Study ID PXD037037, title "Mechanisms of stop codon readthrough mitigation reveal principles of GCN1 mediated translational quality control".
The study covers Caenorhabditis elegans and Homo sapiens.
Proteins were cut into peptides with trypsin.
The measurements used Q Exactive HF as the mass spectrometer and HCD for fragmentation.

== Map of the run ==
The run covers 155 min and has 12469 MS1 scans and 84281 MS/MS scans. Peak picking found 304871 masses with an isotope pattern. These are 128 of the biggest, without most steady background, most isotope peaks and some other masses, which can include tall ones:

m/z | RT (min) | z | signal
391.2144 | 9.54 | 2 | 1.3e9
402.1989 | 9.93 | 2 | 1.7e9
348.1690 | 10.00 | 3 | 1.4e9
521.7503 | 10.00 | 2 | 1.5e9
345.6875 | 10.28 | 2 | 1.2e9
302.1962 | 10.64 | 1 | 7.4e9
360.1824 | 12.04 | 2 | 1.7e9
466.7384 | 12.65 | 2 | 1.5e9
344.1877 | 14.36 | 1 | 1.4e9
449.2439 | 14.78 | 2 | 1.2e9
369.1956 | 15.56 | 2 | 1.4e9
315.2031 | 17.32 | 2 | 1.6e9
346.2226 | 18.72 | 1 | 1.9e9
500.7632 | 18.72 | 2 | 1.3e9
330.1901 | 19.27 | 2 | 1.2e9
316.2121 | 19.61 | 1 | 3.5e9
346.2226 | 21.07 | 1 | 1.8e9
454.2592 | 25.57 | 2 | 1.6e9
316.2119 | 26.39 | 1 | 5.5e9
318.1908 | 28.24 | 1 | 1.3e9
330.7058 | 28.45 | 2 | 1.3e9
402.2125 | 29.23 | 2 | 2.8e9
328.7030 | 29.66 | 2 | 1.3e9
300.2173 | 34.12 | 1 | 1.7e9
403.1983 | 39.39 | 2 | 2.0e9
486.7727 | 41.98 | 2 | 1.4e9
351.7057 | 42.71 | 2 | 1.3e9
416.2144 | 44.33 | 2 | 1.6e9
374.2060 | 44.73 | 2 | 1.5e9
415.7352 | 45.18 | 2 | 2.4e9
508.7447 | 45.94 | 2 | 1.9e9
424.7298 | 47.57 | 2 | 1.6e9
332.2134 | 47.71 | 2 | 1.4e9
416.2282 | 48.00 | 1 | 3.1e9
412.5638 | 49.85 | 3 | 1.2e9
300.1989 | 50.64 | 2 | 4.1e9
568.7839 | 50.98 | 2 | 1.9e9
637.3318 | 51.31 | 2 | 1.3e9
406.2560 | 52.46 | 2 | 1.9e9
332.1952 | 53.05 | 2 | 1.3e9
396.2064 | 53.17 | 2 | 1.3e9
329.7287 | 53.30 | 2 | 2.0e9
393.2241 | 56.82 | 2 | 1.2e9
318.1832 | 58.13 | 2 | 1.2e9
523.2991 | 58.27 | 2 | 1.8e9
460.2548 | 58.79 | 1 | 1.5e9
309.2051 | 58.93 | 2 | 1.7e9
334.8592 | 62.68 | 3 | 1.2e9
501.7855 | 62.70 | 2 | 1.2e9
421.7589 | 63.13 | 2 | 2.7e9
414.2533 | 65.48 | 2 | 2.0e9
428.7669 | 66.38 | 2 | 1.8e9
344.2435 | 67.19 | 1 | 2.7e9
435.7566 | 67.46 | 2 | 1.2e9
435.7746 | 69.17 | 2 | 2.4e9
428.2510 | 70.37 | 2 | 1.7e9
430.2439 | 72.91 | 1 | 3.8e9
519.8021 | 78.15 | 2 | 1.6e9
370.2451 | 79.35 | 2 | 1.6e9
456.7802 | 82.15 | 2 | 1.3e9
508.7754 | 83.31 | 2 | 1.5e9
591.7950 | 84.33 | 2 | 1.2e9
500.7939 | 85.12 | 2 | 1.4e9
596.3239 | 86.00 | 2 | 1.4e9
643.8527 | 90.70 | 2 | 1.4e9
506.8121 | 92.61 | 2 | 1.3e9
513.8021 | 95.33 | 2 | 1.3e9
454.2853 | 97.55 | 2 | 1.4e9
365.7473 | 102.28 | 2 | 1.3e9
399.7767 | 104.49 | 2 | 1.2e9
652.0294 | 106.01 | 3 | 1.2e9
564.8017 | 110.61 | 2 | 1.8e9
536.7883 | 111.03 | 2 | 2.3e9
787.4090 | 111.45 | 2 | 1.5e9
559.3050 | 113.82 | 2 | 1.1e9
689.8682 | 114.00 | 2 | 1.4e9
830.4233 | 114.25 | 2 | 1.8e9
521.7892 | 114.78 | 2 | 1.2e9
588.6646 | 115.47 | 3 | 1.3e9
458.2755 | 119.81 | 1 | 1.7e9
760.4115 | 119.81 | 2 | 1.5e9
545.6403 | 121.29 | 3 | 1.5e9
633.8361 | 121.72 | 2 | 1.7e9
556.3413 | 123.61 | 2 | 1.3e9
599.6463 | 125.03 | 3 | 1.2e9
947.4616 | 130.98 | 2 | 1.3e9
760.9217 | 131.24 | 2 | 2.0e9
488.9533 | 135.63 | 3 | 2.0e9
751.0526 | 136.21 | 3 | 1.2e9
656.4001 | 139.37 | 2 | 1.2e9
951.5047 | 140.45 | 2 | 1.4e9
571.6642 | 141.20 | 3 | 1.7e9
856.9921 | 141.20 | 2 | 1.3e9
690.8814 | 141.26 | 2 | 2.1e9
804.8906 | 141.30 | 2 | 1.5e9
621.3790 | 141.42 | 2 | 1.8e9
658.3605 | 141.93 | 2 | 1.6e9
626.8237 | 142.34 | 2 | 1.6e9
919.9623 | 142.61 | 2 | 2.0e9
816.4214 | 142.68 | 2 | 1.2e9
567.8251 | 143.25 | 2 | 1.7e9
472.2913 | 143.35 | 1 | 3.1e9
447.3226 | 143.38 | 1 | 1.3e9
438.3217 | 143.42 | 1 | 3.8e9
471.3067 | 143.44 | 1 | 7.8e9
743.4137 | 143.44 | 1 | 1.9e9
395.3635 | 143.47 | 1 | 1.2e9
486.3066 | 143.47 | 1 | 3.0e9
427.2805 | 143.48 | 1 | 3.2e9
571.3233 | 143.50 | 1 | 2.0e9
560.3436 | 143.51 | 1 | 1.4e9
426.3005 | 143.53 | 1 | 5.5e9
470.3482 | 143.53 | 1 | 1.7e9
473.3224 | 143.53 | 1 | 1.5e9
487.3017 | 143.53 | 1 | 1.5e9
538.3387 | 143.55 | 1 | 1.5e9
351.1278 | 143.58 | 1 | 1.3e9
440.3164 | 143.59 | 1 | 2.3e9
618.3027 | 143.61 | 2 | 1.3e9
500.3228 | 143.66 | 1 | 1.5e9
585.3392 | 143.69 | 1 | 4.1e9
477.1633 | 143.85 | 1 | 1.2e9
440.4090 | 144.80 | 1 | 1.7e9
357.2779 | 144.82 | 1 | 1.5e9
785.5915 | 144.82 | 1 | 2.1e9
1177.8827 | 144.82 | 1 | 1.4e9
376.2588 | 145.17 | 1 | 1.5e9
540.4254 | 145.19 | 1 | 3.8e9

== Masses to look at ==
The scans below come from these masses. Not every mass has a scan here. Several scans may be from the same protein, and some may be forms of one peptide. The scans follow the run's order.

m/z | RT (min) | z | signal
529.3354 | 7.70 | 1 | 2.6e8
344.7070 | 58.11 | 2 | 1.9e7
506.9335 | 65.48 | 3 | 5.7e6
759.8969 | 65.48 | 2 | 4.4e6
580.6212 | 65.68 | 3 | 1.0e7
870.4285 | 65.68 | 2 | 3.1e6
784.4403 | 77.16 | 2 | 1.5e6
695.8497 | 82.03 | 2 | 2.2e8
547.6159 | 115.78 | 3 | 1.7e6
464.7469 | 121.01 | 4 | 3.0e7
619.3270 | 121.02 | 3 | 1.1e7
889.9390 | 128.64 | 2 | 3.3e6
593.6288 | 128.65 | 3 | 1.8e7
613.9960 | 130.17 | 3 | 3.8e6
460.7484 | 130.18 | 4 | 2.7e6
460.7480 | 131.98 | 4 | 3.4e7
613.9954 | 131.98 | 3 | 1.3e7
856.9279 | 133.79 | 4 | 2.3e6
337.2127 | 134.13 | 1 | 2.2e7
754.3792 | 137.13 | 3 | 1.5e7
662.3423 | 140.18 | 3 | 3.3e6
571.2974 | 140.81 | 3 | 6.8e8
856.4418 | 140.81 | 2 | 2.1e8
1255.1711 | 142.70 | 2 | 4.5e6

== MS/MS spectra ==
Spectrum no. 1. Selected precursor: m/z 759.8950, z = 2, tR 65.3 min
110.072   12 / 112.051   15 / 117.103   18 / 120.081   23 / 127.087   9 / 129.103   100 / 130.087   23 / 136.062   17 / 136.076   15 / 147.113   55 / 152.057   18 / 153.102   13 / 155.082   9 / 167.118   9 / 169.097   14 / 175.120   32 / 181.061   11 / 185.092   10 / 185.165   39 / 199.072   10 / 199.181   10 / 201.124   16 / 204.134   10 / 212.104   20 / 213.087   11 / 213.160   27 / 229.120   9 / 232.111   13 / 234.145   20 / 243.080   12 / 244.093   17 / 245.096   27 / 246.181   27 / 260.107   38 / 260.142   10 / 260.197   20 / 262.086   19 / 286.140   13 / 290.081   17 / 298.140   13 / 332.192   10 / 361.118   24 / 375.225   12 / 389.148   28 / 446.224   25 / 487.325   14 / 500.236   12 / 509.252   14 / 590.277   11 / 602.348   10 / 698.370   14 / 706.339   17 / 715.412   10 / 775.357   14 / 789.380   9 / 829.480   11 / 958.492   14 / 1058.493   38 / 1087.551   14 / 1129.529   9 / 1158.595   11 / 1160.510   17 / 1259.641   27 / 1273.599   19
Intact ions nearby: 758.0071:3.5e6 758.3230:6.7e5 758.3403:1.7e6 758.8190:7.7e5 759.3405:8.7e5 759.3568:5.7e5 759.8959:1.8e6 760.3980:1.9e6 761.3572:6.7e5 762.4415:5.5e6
Peak identities: {"y1-H2O": 129.103, "y1-NH3": 130.087, "y1": 147.113, "y2": 246.181, "b2": 260.142, "y4": 487.325, "y5": 602.348, "b7": 789.380, "y7": 829.480, "y9": 1087.551, "y10": 1158.595, "b10": 1160.510, "y11": 1259.641, "b11": 1273.599}
Sequence: KMTAEEVQDQIVK (almost certain, 99%)
Protein: Small ribosomal subunit protein uS15 (rps-13, P51404)

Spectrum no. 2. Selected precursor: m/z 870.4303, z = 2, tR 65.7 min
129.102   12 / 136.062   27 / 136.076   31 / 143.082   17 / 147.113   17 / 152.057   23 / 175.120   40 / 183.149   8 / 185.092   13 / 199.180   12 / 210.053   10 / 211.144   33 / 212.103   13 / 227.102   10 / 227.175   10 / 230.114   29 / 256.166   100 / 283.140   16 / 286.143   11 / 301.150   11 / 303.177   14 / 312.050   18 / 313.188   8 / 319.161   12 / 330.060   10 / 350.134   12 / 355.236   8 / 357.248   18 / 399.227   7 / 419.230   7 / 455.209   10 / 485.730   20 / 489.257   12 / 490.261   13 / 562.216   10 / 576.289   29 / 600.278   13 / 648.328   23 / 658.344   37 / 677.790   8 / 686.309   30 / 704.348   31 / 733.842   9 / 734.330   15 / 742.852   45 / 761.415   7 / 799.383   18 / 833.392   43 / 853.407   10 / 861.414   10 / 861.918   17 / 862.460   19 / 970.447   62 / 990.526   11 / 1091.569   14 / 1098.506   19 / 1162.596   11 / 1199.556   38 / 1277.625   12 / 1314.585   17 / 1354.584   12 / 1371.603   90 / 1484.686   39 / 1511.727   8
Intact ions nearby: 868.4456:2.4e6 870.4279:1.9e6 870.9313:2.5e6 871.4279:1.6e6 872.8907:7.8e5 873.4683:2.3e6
Peak identities: {"b2": 143.082, "y1": 175.120, "IL-CO internal": 199.180, "TQ-H2O internal": 212.103, "IL internal": 227.175, "TQ internal": 230.114, "b3": 256.166, "y2": 303.177, "AILG internal": 355.236, "ILGD internal": 399.227, "y7 2+": 485.730, "y3": 489.257, "y4": 576.289, "y9 2+": 600.278, "y11-NH3 2+": 677.790, "y11 2+": 686.309, "y5": 704.348, "y12-H2O 2+": 733.842, "y12-NH3 2+": 734.330, "y12 2+": 742.852, "y13 2+": 799.383, "y6": 833.392, "prec-H2O 2+": 861.414, "prec-NH3 2+": 861.918, "y7": 970.447, "y8": 1098.506, "y9": 1199.556, "y10": 1314.585, "y11-NH3": 1354.584, "y11": 1371.603, "y12": 1484.686}
Sequence: AAILGDTQHEQSWQR (almost certain, 99%)
Protein: Kettin homolog (ketn-1, V6CLP5)

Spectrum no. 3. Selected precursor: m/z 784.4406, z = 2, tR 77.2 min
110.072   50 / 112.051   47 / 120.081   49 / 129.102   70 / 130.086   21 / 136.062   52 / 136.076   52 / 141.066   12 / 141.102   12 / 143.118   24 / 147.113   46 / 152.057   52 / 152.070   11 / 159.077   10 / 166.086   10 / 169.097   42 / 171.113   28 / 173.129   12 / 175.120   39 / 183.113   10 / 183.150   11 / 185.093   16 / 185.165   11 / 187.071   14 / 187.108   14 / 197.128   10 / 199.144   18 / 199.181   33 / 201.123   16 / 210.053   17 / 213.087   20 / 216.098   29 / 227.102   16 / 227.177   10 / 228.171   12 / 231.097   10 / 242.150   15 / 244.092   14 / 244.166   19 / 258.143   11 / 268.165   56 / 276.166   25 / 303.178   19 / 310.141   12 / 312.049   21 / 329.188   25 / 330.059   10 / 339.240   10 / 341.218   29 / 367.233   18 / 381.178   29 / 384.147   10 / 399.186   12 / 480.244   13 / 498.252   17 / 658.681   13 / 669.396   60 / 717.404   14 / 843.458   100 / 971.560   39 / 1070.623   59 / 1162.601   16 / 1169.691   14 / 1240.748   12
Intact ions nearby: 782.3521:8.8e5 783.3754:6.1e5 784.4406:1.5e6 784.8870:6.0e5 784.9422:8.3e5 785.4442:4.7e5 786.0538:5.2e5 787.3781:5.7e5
Peak identities: {"y1": 175.120, "b2-H2O": 213.087, "b2": 231.097, "PAV internal": 268.165, "y2": 276.166, "b3-H2O": 310.141, "PAVV internal": 367.233, "b4-H2O": 381.178, "b4": 399.186, "b5-H2O": 480.244, "b5": 498.252, "y12 2+": 669.396, "y7": 843.458, "y8": 971.560, "y9": 1070.623, "y10": 1169.691, "y11": 1240.748}
Sequence: ETPAVVKPVIEETR (almost certain, 99%)
Protein: Kettin homolog (ketn-1, V6CLP5)

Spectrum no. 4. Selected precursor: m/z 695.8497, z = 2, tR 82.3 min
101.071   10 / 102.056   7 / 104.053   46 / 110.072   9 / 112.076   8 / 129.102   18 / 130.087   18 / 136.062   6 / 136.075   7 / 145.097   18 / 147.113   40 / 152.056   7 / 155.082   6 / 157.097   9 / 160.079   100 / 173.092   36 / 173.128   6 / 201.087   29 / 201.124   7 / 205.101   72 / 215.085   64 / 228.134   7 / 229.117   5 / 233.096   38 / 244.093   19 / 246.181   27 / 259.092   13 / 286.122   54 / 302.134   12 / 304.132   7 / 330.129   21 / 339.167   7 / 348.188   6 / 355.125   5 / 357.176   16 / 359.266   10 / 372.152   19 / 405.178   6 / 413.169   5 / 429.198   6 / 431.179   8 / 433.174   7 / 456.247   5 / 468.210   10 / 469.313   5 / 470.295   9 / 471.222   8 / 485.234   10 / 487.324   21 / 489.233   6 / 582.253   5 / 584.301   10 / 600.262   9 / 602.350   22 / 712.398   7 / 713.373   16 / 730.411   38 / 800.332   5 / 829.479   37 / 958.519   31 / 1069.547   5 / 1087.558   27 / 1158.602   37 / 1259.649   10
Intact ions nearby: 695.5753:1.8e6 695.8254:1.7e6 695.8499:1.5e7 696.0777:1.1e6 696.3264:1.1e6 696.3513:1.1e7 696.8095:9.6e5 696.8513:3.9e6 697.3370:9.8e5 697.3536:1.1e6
Against scan 1, the neutral mass is about 128.09 Da lighter. The peaks in common include scan 1's y1, y2, y4, y5, y7, y9, y10 and y11.
Peak identities: {"immonium Q": 101.071, "immonium E": 102.056, "immonium M": 104.053, "y1-H2O": 129.102, "y1-NH3": 130.087, "TA-CO internal": 145.097, "y1": 147.113, "TA-H2O internal": 155.082, "TA internal": 173.092, "AE internal": 201.087, "EV-CO internal": 201.124, "a2": 205.101, "b2-H2O": 215.085, "VQ internal": 228.134, "EV internal": 229.117, "b2": 233.096, "QD internal": 244.093, "y2": 246.181, "EE internal": 259.092, "b3-H2O": 286.122, "TAE internal": 302.134, "b3": 304.132, "AEE internal": 330.129, "EVQ-H2O internal": 339.167, "EVQ internal": 357.176, "y3": 359.266, "QDQ internal": 372.152, "a4": 405.178, "AEEV internal": 429.198, "TAEE internal": 431.179, "b4": 433.174, "DQIV internal": 456.247, "y4-H2O": 469.313, "y4-NH3": 470.295, "VQDQ internal": 471.222, "QDQI internal": 485.234, "y4": 487.324, "y5": 602.350, "y6-H2O": 712.398, "y6": 730.411, "y7": 829.479, "y8": 958.519, "y9-H2O": 1069.547, "y9": 1087.558, "y10": 1158.602, "y11": 1259.649}
Sequence: MTAEEVQDQIVK (almost certain, 99%)
Protein: Small ribosomal subunit protein uS15 (rps-13, P51404)

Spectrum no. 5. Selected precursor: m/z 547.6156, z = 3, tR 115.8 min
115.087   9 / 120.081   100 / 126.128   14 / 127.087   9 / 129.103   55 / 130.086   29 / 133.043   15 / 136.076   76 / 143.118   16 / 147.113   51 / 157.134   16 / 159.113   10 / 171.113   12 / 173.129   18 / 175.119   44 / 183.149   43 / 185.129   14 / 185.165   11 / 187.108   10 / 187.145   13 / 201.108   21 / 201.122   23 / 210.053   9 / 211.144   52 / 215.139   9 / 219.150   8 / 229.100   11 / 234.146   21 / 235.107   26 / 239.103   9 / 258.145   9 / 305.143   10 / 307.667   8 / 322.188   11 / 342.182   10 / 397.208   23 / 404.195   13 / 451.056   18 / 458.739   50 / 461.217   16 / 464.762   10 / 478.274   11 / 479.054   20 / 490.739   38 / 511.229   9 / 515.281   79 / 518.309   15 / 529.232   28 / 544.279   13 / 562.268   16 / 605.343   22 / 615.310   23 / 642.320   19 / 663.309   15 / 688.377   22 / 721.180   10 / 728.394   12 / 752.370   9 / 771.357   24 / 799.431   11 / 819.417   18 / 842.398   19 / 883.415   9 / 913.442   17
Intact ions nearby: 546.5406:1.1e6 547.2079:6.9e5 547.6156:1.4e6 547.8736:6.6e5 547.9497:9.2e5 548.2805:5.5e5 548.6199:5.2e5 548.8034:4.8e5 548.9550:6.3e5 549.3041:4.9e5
Peak identities: {"immonium F": 120.081, "y1-H2O": 129.103, "y1-NH3": 130.086, "immonium Y": 136.076, "y1": 147.113, "y2": 234.146, "y3": 397.208, "b4-H2O": 511.229, "b4": 529.232, "y4": 544.279, "y5": 615.310, "b5": 642.320, "y6": 728.394, "b6": 771.357, "y7": 799.431, "b7": 842.398, "b8": 913.442}
Sequence: ERQDLEAALAFYSK (almost certain, 99%)
Protein: Multifunctional fusion protein (alh-6, G5EC31)

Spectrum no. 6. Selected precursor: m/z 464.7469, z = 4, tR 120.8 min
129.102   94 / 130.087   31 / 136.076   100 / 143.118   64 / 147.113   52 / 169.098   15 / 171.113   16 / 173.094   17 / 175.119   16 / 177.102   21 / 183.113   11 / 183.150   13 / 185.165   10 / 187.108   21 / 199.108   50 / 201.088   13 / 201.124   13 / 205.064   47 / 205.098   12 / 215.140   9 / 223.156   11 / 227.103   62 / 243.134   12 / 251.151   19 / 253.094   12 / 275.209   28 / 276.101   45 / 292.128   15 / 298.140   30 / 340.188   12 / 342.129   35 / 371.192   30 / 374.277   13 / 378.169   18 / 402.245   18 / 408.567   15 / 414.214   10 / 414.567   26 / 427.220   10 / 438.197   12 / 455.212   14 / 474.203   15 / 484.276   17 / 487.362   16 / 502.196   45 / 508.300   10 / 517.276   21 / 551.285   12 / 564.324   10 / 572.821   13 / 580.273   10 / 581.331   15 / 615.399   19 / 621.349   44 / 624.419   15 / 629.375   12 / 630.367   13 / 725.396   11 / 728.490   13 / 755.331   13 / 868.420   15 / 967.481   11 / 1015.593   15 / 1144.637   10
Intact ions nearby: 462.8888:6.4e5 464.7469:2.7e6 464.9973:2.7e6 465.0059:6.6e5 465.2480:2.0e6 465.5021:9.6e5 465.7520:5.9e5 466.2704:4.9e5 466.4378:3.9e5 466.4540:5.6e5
Peak identities: {"y1-H2O": 129.102, "y1-NH3": 130.087, "immonium Y": 136.076, "y1": 147.113, "b2": 205.064, "y2": 275.209, "b3": 276.101, "APE internal": 298.140, "PEL internal": 340.188, "PED internal": 342.129, "y3": 374.277, "LYH internal": 414.214, "y10 3+": 414.567, "b5-CH4SO": 438.197, "LPED internal": 455.212, "a5": 474.203, "y4": 487.362, "b5": 502.196, "y8 2+": 508.300, "b6-CH4SO": 551.285, "y9 2+": 572.821, "y10 2+": 621.349, "y5": 624.419, "PEDLYH internal": 755.331, "y8": 1015.593, "y9": 1144.637}
Sequence: GM[Oxidation]APELPEDLYHLVKK (almost certain, 99%)
Protein: Small ribosomal subunit protein uS15 (rps-13, P51404)

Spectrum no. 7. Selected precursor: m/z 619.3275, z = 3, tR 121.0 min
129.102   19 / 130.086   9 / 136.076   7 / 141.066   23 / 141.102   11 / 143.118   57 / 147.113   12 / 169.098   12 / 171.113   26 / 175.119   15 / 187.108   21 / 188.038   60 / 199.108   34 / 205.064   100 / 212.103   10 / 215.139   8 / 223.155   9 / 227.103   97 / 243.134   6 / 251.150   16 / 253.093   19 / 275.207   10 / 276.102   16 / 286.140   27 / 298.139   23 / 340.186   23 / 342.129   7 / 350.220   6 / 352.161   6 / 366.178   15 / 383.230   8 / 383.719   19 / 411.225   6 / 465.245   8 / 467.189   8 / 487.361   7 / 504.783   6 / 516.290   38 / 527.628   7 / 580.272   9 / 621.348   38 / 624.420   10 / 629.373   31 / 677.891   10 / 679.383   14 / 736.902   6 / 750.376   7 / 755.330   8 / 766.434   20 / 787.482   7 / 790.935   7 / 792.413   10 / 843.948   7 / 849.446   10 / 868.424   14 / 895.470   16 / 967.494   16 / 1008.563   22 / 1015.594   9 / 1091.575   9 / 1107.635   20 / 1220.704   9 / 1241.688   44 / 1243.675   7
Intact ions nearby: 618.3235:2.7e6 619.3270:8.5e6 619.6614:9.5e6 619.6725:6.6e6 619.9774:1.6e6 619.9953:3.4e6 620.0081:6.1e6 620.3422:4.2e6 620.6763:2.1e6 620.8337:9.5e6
The same neutral mass as scan 6, at another charge and at about the same time. Shared peaks include that scan's b2, b3, y1, y2, y4, y5, y8 and y10 2+.
Peak identities: {"y1-H2O": 129.102, "y1-NH3": 130.086, "immonium Y": 136.076, "b2-CH4SO": 141.066, "y1": 147.113, "b2": 205.064, "b3-CH4SO": 212.103, "y2": 275.207, "b3": 276.102, "APE internal": 298.139, "PEL internal": 340.186, "PED internal": 342.129, "HLV internal": 350.220, "APEL internal": 411.225, "y4": 487.361, "y13 3+": 527.628, "y10 2+": 621.348, "y5": 624.420, "y11 2+": 677.891, "y6": 787.482, "y13 2+": 790.935, "y8": 1015.594, "y10": 1241.688}
Sequence: GM[Oxidation]APELPEDLYHLVKK (almost certain, 99%)
Protein: Small ribosomal subunit protein uS15 (rps-13, P51404)
Further peaks fit a co-eluting peptide: GLDVDHLVIEHINVQR (3+, m/z 619.67): b2 171.113, y1 175.119, b3 286.140, y4 516.290, y5 629.373, b7 750.376, y6 766.434, b8 849.446, y7 895.470, y8 1008.563, b10 1091.575, y10 1220.704

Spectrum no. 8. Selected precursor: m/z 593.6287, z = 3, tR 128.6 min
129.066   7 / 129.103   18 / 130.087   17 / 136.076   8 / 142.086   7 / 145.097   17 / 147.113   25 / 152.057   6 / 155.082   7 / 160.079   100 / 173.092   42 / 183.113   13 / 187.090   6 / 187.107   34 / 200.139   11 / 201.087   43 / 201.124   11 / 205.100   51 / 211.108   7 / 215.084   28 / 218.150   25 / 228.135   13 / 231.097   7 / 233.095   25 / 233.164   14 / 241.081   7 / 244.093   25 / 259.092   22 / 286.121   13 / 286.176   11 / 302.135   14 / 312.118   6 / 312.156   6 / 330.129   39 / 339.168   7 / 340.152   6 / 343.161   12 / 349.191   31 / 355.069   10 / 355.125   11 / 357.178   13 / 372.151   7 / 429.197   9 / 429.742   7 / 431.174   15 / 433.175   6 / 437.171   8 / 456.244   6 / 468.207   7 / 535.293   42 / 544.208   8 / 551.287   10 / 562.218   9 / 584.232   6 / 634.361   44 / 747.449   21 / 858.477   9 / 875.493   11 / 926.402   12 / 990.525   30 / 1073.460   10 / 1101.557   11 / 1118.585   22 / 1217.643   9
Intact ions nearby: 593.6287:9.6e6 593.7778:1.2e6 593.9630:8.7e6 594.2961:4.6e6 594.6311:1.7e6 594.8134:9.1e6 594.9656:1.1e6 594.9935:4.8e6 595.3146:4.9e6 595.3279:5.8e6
Relative to scan 4, this peptide measures about 388.18 Da heavier. Shared peaks include scan 4's b2, b4 and y1. Shifted by that mass: scan 4's y2 to 634.361 (y5 here), y3 to 747.449 (y6 here), y4 to 875.493 (y7 here), y5 to 990.525 (y8 here), y6 to 1118.585 (y9 here).
Peak identities: {"y1-H2O": 129.103, "y1-NH3": 130.087, "TA-CO internal": 145.097, "y1": 147.113, "TA-H2O internal": 155.082, "TA internal": 173.092, "y2-H2O": 200.139, "AE internal": 201.087, "y2-NH3": 201.124, "a2": 205.100, "b2-H2O": 215.084, "y2": 218.150, "VQ internal": 228.135, "EE-CO internal": 231.097, "b2": 233.095, "EE-H2O internal": 241.081, "QD internal": 244.093, "EE internal": 259.092, "b3-H2O": 286.121, "VK[Carboxymethyl] internal": 286.176, "TAE internal": 302.135, "AEE-H2O internal": 312.118, "AEE internal": 330.129, "EVQ-H2O internal": 339.168, "VQD internal": 343.161, "y3": 349.191, "EVQ internal": 357.178, "QDQ internal": 372.151, "AEEV internal": 429.197, "y7-NH3 2+": 429.742, "TAEE internal": 431.174, "b4": 433.175, "DQIV internal": 456.244, "y4": 535.293, "b5-H2O": 544.208, "y9-NH3 2+": 551.287, "b5": 562.218, "y5": 634.361, "y6": 747.449, "y7-NH3": 858.477, "y7": 875.493, "y8": 990.525, "y9-NH3": 1101.557, "y9": 1118.585, "y10": 1217.643}
Sequence: MTAEEVQDQIVK[Carboxymethyl]MAK (more likely than not, 75%)
Protein: Small ribosomal subunit protein uS15 (rps-13, P51404), if the peptide is right

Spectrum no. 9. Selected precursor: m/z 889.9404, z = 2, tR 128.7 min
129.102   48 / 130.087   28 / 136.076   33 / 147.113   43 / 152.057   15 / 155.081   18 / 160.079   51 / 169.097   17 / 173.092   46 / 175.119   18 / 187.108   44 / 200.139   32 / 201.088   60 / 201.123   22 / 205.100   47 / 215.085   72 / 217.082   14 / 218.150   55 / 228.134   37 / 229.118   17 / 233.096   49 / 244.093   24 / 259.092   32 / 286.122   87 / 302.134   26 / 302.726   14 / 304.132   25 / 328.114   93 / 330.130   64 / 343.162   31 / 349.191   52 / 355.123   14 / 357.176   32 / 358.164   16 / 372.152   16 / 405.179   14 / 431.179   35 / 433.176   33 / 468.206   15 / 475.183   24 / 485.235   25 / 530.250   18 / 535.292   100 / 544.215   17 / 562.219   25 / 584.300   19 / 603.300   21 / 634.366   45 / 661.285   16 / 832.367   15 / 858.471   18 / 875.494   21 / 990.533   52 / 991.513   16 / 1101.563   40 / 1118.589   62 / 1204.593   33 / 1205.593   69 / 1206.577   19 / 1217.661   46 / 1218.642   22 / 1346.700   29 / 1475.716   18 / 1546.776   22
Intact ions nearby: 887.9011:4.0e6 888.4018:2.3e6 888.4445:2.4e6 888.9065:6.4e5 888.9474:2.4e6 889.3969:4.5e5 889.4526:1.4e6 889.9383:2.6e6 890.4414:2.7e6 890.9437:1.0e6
Relative to scan 4, the neutral mass is about 388.18 Da heavier. The peaks in common include scan 4's b2, b3, b4 and y1. Shifted by that mass: scan 4's y2 to 634.366 (y5 here), y4 to 875.494 (y7 here), y5 to 990.533 (y8 here), y6 to 1118.589 (y9 here), y7 to 1217.661 (y10 here).
Peak identities: {"y1-H2O": 129.102, "y1-NH3": 130.087, "y1": 147.113, "TA-H2O internal": 155.081, "TA internal": 173.092, "y2-H2O": 200.139, "AE internal": 201.088, "y2-NH3": 201.123, "a2": 205.100, "b2-H2O": 215.085, "y2": 218.150, "VQ internal": 228.134, "EV internal": 229.118, "b2": 233.096, "QD internal": 244.093, "EE internal": 259.092, "b3-H2O": 286.122, "TAE internal": 302.134, "b3": 304.132, "AEE internal": 330.130, "VQD internal": 343.162, "y3": 349.191, "EVQ internal": 357.176, "EEV internal": 358.164, "QDQ internal": 372.152, "a4": 405.179, "TAEE internal": 431.179, "b4": 433.176, "QDQI internal": 485.235, "y4": 535.292, "b5": 562.219, "y5": 634.366, "b6": 661.285, "y7-NH3": 858.471, "y7": 875.494, "y8": 990.533, "y9-NH3": 1101.563, "y9": 1118.589, "y10": 1217.661, "y11": 1346.700, "y13": 1546.776}
Sequence: MTAEEVQDQIVK[Carboxymethyl]MAK (more likely than not, 75%)
Protein: Small ribosomal subunit protein uS15 (rps-13, P51404), if the peptide is right

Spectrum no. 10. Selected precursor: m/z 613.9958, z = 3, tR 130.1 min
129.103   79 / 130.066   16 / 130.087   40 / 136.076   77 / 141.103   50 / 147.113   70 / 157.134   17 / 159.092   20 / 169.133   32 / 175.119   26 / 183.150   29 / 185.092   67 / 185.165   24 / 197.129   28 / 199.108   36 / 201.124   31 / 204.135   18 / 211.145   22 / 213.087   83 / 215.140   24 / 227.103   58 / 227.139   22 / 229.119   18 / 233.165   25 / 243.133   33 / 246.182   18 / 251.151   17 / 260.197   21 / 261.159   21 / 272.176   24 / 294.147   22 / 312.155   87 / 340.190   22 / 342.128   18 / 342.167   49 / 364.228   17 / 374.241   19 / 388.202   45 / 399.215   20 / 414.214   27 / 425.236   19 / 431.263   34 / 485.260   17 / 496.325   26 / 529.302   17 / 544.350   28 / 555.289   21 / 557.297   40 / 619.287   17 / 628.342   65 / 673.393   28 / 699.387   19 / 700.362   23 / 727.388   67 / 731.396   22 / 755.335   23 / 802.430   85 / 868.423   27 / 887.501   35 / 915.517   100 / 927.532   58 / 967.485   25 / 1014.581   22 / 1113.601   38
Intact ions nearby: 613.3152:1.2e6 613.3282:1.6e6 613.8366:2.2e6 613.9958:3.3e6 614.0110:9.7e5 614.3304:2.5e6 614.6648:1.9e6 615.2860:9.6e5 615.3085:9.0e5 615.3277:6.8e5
Peak identities: {"y1-H2O": 129.103, "y1-NH3": 130.087, "immonium Y": 136.076, "y1": 147.113, "b5 2+": 243.133, "y2": 246.182, "PEL internal": 340.190, "PED internal": 342.128, "b4": 388.202, "LYH internal": 414.214, "b5": 485.260, "y4": 496.325, "y9 2+": 557.297, "a7": 699.387, "b7": 727.388, "PEDLYH internal": 755.335, "y7": 887.501, "y9": 1113.601}
Sequence: KGMAPELPEDLYHLVK (highly likely, 90%)
Protein: Small ribosomal subunit protein uS15 (rps-13, P51404)

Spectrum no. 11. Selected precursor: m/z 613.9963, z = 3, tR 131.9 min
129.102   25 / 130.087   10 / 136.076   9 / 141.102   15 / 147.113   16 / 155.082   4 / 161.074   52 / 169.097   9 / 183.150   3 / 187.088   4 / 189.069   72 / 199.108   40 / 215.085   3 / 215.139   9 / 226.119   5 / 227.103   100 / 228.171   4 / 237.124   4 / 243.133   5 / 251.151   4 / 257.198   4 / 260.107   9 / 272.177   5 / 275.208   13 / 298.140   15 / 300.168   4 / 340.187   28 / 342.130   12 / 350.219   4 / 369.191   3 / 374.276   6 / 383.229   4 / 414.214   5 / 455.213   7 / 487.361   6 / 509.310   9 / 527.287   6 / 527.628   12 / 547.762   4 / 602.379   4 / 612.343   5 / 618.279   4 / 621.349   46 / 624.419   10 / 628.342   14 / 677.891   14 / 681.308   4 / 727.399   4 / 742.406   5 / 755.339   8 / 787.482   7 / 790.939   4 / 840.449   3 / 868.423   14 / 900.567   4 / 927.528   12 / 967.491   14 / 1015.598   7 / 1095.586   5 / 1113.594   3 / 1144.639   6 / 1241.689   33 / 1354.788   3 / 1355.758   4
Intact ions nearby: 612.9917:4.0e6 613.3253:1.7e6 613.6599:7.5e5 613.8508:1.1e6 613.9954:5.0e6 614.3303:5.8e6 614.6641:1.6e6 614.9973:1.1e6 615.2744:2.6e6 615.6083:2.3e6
Against scan 6, the neutral mass is about 15.99 Da lighter. Recurring here: that scan's y1, y2, y3, y4, y5, y8, y9 and y10 2+. Moved by the same mass: scan 6's b2 to 189.069, b3 to 260.107.
Peak identities: {"y1-H2O": 129.102, "y1-NH3": 130.087, "immonium Y": 136.076, "AP-CO internal": 141.102, "y1": 147.113, "a2": 161.074, "AP internal": 169.097, "b2": 189.069, "PE-CO internal": 199.108, "EL-CO internal": 215.139, "PE internal": 227.103, "VK internal": 228.171, "EL internal": 243.133, "HL internal": 251.151, "y2-H2O": 257.198, "b3": 260.107, "y2": 275.208, "APE internal": 298.140, "PEL internal": 340.187, "PED internal": 342.130, "HLV internal": 350.219, "y3": 374.276, "LYH internal": 414.214, "LPED internal": 455.213, "y4": 487.361, "y13 3+": 527.628, "y10-H2O 2+": 612.343, "PEDLY internal": 618.279, "y10 2+": 621.349, "y5": 624.419, "y11 2+": 677.891, "PELPED internal": 681.308, "y12 2+": 742.406, "PEDLYH internal": 755.339, "y6": 787.482, "y13 2+": 790.939, "y7": 900.567, "y8": 1015.598, "y9": 1144.639, "y10": 1241.689}
Sequence: GMAPELPEDLYHLVKK (almost certain, 99%)
Protein: Small ribosomal subunit protein uS15 (rps-13, P51404)

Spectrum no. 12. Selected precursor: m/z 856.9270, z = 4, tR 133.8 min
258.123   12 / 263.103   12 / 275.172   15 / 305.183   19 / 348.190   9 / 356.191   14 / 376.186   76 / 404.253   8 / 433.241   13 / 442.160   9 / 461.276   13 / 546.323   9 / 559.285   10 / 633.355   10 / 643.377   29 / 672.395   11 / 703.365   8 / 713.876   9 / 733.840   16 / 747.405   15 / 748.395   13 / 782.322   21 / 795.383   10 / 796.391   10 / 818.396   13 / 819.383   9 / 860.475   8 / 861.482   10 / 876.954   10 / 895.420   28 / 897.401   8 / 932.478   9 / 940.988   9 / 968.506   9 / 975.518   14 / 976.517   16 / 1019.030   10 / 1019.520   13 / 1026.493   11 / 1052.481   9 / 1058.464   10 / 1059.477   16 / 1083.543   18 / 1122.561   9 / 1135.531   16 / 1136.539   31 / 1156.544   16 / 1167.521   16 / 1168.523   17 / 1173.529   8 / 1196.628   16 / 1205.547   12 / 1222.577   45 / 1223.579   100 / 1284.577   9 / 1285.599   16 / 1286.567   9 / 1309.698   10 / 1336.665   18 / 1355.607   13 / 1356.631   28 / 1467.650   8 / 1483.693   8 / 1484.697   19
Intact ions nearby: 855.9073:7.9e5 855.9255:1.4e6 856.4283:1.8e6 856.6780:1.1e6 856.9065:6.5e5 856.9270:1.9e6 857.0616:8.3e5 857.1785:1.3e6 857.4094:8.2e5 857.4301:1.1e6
Peak identities: {"b2": 258.123, "y2": 275.172, "y5": 546.323, "y6": 643.377, "y17 2+": 876.954, "b9-H2O": 897.401, "y18-NH3 2+": 932.478, "y18 2+": 940.988, "y9": 968.506, "y20 2+": 1019.030, "y10": 1083.543, "y11": 1196.628, "y12": 1309.698}
Sequence: AWNDSGNAVTSANVGVQGSEGLLLDTSHPASLQK as its M+1 isotope (more likely than not, 80%)
Protein: Kettin homolog (ketn-1, V6CLP5), if the peptide is right

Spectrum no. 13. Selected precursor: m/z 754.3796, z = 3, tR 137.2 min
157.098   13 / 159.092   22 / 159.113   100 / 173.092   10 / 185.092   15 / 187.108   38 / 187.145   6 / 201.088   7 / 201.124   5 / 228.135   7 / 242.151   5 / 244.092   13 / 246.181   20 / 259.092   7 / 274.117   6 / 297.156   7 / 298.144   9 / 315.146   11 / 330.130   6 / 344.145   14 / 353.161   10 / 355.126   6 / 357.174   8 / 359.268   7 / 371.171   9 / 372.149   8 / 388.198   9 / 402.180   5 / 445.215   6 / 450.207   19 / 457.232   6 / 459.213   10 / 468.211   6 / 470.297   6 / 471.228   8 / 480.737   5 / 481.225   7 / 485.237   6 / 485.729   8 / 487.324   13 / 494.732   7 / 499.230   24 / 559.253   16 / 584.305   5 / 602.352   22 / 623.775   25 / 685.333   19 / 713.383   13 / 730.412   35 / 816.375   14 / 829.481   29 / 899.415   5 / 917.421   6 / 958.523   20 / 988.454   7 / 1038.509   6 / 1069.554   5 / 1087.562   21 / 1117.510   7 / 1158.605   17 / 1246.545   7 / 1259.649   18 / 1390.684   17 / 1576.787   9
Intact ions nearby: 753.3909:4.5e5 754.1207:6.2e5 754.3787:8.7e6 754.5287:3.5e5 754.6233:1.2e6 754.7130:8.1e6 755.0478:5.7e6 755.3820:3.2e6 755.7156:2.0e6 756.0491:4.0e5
Compared with scan 1, the neutral mass is about 742.34 Da heavier. Shared peaks include scan 1's y2, y4, y5, y7, y9, y10 and y11.
Peak identities: {"PS-CO internal": 157.098, "immonium W": 159.092, "a2": 159.113, "TA internal": 173.092, "PS internal": 185.092, "b2": 187.108, "AE internal": 201.088, "VQ internal": 228.135, "QI internal": 242.151, "QD internal": 244.092, "y2": 246.181, "EE internal": 259.092, "SW internal": 274.117, "WQ internal": 315.146, "AEE internal": 330.130, "PSW-H2O internal": 353.161, "y3": 359.268, "PSW internal": 371.171, "SWQ internal": 402.180, "y4-NH3": 470.297, "QDQI internal": 485.237, "y4": 487.324, "PSWQ internal": 499.230, "y5": 602.352, "b6": 685.333, "y6-NH3": 713.383, "y6": 730.412, "PSWQK[Carboxymethyl]M internal": 816.375, "y7": 829.481, "y8": 958.523, "y9-H2O": 1069.554, "y9": 1087.562, "y10": 1158.605, "y11": 1259.649, "y12": 1390.684, "y13": 1576.787}
Sequence: SVPSWQK[Carboxymethyl]MTAEEVQDQIVK (more likely than not, 75%)
Protein: Small ribosomal subunit protein uS15 (rps-13, P51404), if the peptide is right

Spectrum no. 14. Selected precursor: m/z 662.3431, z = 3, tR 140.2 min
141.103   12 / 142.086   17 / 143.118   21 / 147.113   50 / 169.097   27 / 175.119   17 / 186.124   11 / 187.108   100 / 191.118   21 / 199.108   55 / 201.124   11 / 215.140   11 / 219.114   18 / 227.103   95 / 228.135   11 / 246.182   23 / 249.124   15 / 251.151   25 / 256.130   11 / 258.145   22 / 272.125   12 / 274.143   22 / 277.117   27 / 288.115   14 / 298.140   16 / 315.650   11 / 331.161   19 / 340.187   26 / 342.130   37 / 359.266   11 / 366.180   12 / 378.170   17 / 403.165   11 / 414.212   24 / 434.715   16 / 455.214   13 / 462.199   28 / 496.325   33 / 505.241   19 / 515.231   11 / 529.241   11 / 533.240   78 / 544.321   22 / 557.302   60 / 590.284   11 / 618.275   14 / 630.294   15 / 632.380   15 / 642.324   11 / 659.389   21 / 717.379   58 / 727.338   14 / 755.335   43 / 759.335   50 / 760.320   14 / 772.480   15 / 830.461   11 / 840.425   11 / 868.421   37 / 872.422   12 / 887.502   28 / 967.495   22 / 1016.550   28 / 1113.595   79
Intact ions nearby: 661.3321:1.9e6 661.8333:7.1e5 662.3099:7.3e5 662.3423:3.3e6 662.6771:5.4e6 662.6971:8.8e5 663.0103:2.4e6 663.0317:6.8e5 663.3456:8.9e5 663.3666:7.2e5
Relative to scan 10, this peptide measures about 145.04 Da heavier. Shared peaks include scan 10's y1, y2, y4, y7, y9 and y9 2+. Moved by the same mass, divided by the ion's charge: that scan's b4 to 533.240 (b5 here), b5 to 630.294 (b6 here), b5 2+ to 315.650 (b6 2+ here), b7 to 872.422 (b8 here).
Peak identities: {"y1": 147.113, "y2": 246.182, "b2-H2O": 256.130, "b2": 274.143, "APE internal": 298.140, "b6 2+": 315.650, "b3": 331.161, "PEL internal": 340.187, "PED internal": 342.130, "y3": 359.266, "LYH internal": 414.212, "LPED internal": 455.214, "b4": 462.199, "y4": 496.325, "b5-H2O": 515.231, "DLYH internal": 529.241, "b5": 533.240, "y9 2+": 557.302, "PEDLY internal": 618.275, "b6": 630.294, "y5": 659.389, "PEDLYH internal": 755.335, "b7": 759.335, "y6": 772.480, "b8": 872.422, "y7": 887.502, "y8": 1016.550, "y9": 1113.595}
Sequence: SK[Carboxymethyl]GMAPELPEDLYHLVK (more likely than not, 70%)
Protein: Small ribosomal subunit protein uS15 (rps-13, P51404), if the peptide is right

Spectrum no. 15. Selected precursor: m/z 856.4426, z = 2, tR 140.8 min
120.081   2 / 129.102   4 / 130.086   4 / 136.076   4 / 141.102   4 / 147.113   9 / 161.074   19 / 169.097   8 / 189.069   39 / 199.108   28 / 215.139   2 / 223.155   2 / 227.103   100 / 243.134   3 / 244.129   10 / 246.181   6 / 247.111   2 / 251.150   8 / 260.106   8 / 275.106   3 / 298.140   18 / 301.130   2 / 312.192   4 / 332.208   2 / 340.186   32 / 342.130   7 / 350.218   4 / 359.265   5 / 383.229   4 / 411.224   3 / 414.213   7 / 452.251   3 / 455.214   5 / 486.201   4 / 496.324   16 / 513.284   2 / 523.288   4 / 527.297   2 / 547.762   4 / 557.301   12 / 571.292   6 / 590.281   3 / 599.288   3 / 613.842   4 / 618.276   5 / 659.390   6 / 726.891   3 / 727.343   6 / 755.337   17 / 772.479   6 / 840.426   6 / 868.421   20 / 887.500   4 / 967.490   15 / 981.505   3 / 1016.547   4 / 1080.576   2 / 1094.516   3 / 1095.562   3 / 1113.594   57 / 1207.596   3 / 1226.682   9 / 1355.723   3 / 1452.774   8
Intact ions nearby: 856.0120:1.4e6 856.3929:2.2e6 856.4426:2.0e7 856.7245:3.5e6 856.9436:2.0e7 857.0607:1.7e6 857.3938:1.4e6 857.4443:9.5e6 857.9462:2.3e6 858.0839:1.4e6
Against scan 10, this peptide measures about 128.09 Da lighter. The peaks in common include scan 10's y1, y2, y4, y7, y9 and y9 2+. Shifted by that mass: that scan's b4 to 260.106 (b3 here), b7 to 599.288 (b6 here).
Peak identities: {"y1-H2O": 129.102, "y1-NH3": 130.086, "immonium Y": 136.076, "y1": 147.113, "a2": 161.074, "b2": 189.069, "y2": 246.181, "b3": 260.106, "APE internal": 298.140, "PEL internal": 340.186, "PED internal": 342.130, "HLV internal": 350.218, "y3": 359.265, "APEL internal": 411.224, "LYH internal": 414.213, "LPED internal": 455.214, "b5": 486.201, "y4": 496.324, "YHLV internal": 513.284, "LYHL internal": 527.297, "y9 2+": 557.301, "a6": 571.292, "b6": 599.288, "y10 2+": 613.842, "PEDLY internal": 618.276, "y5": 659.390, "y12 2+": 726.891, "PEDLYH internal": 755.337, "y6": 772.479, "y7": 887.500, "y8": 1016.547, "y9": 1113.594, "y10": 1226.682, "y11": 1355.723, "y12": 1452.774}
Sequence: GMAPELPEDLYHLVK (almost certain, 99%)
Protein: Small ribosomal subunit protein uS15 (rps-13, P51404)

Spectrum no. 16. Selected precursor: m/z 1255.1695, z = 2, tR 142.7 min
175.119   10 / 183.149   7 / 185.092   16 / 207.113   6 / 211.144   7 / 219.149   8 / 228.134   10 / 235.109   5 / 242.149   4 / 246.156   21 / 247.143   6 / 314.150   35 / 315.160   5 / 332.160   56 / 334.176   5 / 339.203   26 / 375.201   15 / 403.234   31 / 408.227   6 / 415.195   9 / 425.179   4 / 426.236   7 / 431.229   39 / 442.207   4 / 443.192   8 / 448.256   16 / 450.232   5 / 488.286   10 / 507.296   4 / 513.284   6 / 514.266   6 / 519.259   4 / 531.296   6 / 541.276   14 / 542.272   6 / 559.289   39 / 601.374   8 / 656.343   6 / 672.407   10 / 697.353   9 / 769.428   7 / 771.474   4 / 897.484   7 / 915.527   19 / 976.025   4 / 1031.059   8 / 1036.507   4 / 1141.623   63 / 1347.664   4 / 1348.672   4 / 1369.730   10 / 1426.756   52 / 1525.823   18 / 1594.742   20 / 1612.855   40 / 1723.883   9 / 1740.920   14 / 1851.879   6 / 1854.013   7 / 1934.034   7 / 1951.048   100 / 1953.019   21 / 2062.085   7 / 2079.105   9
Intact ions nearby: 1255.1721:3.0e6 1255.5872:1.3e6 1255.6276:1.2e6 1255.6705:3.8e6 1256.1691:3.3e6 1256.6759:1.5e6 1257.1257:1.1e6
Peak identities: {"y1": 175.119, "PL-CO internal": 183.149, "b2": 185.092, "SF-CO internal": 207.113, "PL internal": 211.144, "FV-CO internal": 219.149, "VQ internal": 228.134, "SF internal": 235.109, "LQ internal": 242.149, "y2": 246.156, "FV internal": 247.143, "b3-H2O": 314.150, "b3": 332.160, "SFV internal": 334.176, "QPL internal": 339.203, "y3": 375.201, "a4": 403.234, "PLQS internal": 426.236, "b4": 431.229, "y4": 488.286, "a5": 531.296, "b5-H2O": 541.276, "b5": 559.289, "y5": 601.374, "b6": 656.343, "y6": 672.407, "b7": 769.428, "y7": 771.474, "b8": 897.484, "y9": 915.527, "y19 2+": 976.025, "y20-H2O 2+": 1031.059, "y11": 1141.623, "y13": 1369.730, "y14": 1426.756, "y15": 1525.823, "y16": 1612.855, "y17-NH3": 1723.883, "y17": 1740.920, "y18": 1854.013, "y19-NH3": 1934.034, "y19": 1951.048, "y20-NH3": 2062.085, "y20": 2079.105}
Sequence: PSFVQPLQSVGDLPEGSVALLEAR (almost certain, 99%)
Protein: Kettin homolog (ketn-1, V6CLP5)

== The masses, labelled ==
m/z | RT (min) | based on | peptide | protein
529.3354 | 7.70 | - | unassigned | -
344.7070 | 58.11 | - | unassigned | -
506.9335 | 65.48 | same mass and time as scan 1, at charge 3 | KMTAEEVQDQIVK | rps-13
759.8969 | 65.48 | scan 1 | KMTAEEVQDQIVK | rps-13
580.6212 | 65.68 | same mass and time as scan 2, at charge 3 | AAILGDTQHEQSWQR | ketn-1
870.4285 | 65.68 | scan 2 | AAILGDTQHEQSWQR | ketn-1
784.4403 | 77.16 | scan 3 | ETPAVVKPVIEETR | ketn-1
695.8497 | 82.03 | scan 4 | MTAEEVQDQIVK | rps-13
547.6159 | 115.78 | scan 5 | ERQDLEAALAFYSK | alh-6
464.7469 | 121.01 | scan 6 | GM[Oxidation]APELPEDLYHLVKK | rps-13
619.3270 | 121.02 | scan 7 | GM[Oxidation]APELPEDLYHLVKK | rps-13
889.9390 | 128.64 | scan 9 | MTAEEVQDQIVK[Carboxymethyl]MAK (uncertain) | rps-13, if the peptide is right
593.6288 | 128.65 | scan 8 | MTAEEVQDQIVK[Carboxymethyl]MAK (uncertain) | rps-13, if the peptide is right
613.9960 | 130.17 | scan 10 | KGMAPELPEDLYHLVK | rps-13
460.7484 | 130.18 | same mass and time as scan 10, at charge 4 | KGMAPELPEDLYHLVK | rps-13
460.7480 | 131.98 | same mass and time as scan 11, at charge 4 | GMAPELPEDLYHLVKK | rps-13
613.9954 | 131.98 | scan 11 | GMAPELPEDLYHLVKK | rps-13
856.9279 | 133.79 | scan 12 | AWNDSGNAVTSANVGVQGSEGLLLDTSHPASLQK as its M+1 isotope (uncertain) | ketn-1, if the peptide is right
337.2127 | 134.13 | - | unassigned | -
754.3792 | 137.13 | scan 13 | SVPSWQK[Carboxymethyl]MTAEEVQDQIVK (uncertain) | rps-13, if the peptide is right
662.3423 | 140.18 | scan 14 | SK[Carboxymethyl]GMAPELPEDLYHLVK (uncertain) | rps-13, if the peptide is right
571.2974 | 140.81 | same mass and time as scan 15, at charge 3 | GMAPELPEDLYHLVK | rps-13
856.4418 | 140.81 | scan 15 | GMAPELPEDLYHLVK | rps-13
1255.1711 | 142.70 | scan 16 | PSFVQPLQSVGDLPEGSVALLEAR | ketn-1

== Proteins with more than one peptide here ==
- Scans 1, 4, 6, 7, 10, 11 and 15: 5 peptides of Small ribosomal subunit protein uS15 (rps-13, P51404). These scans cover residues 27-39 and 78-94 of its 151 residues. Scans 8, 9, 13 and 14 may belong here too.
- Scans 2, 3 and 16: 3 peptides of Kettin homolog (ketn-1, V6CLP5). These scans cover residues 2618-2632, 2654-2677 and 4441-4454 of its 4963 residues. Scan 12 may belong here too.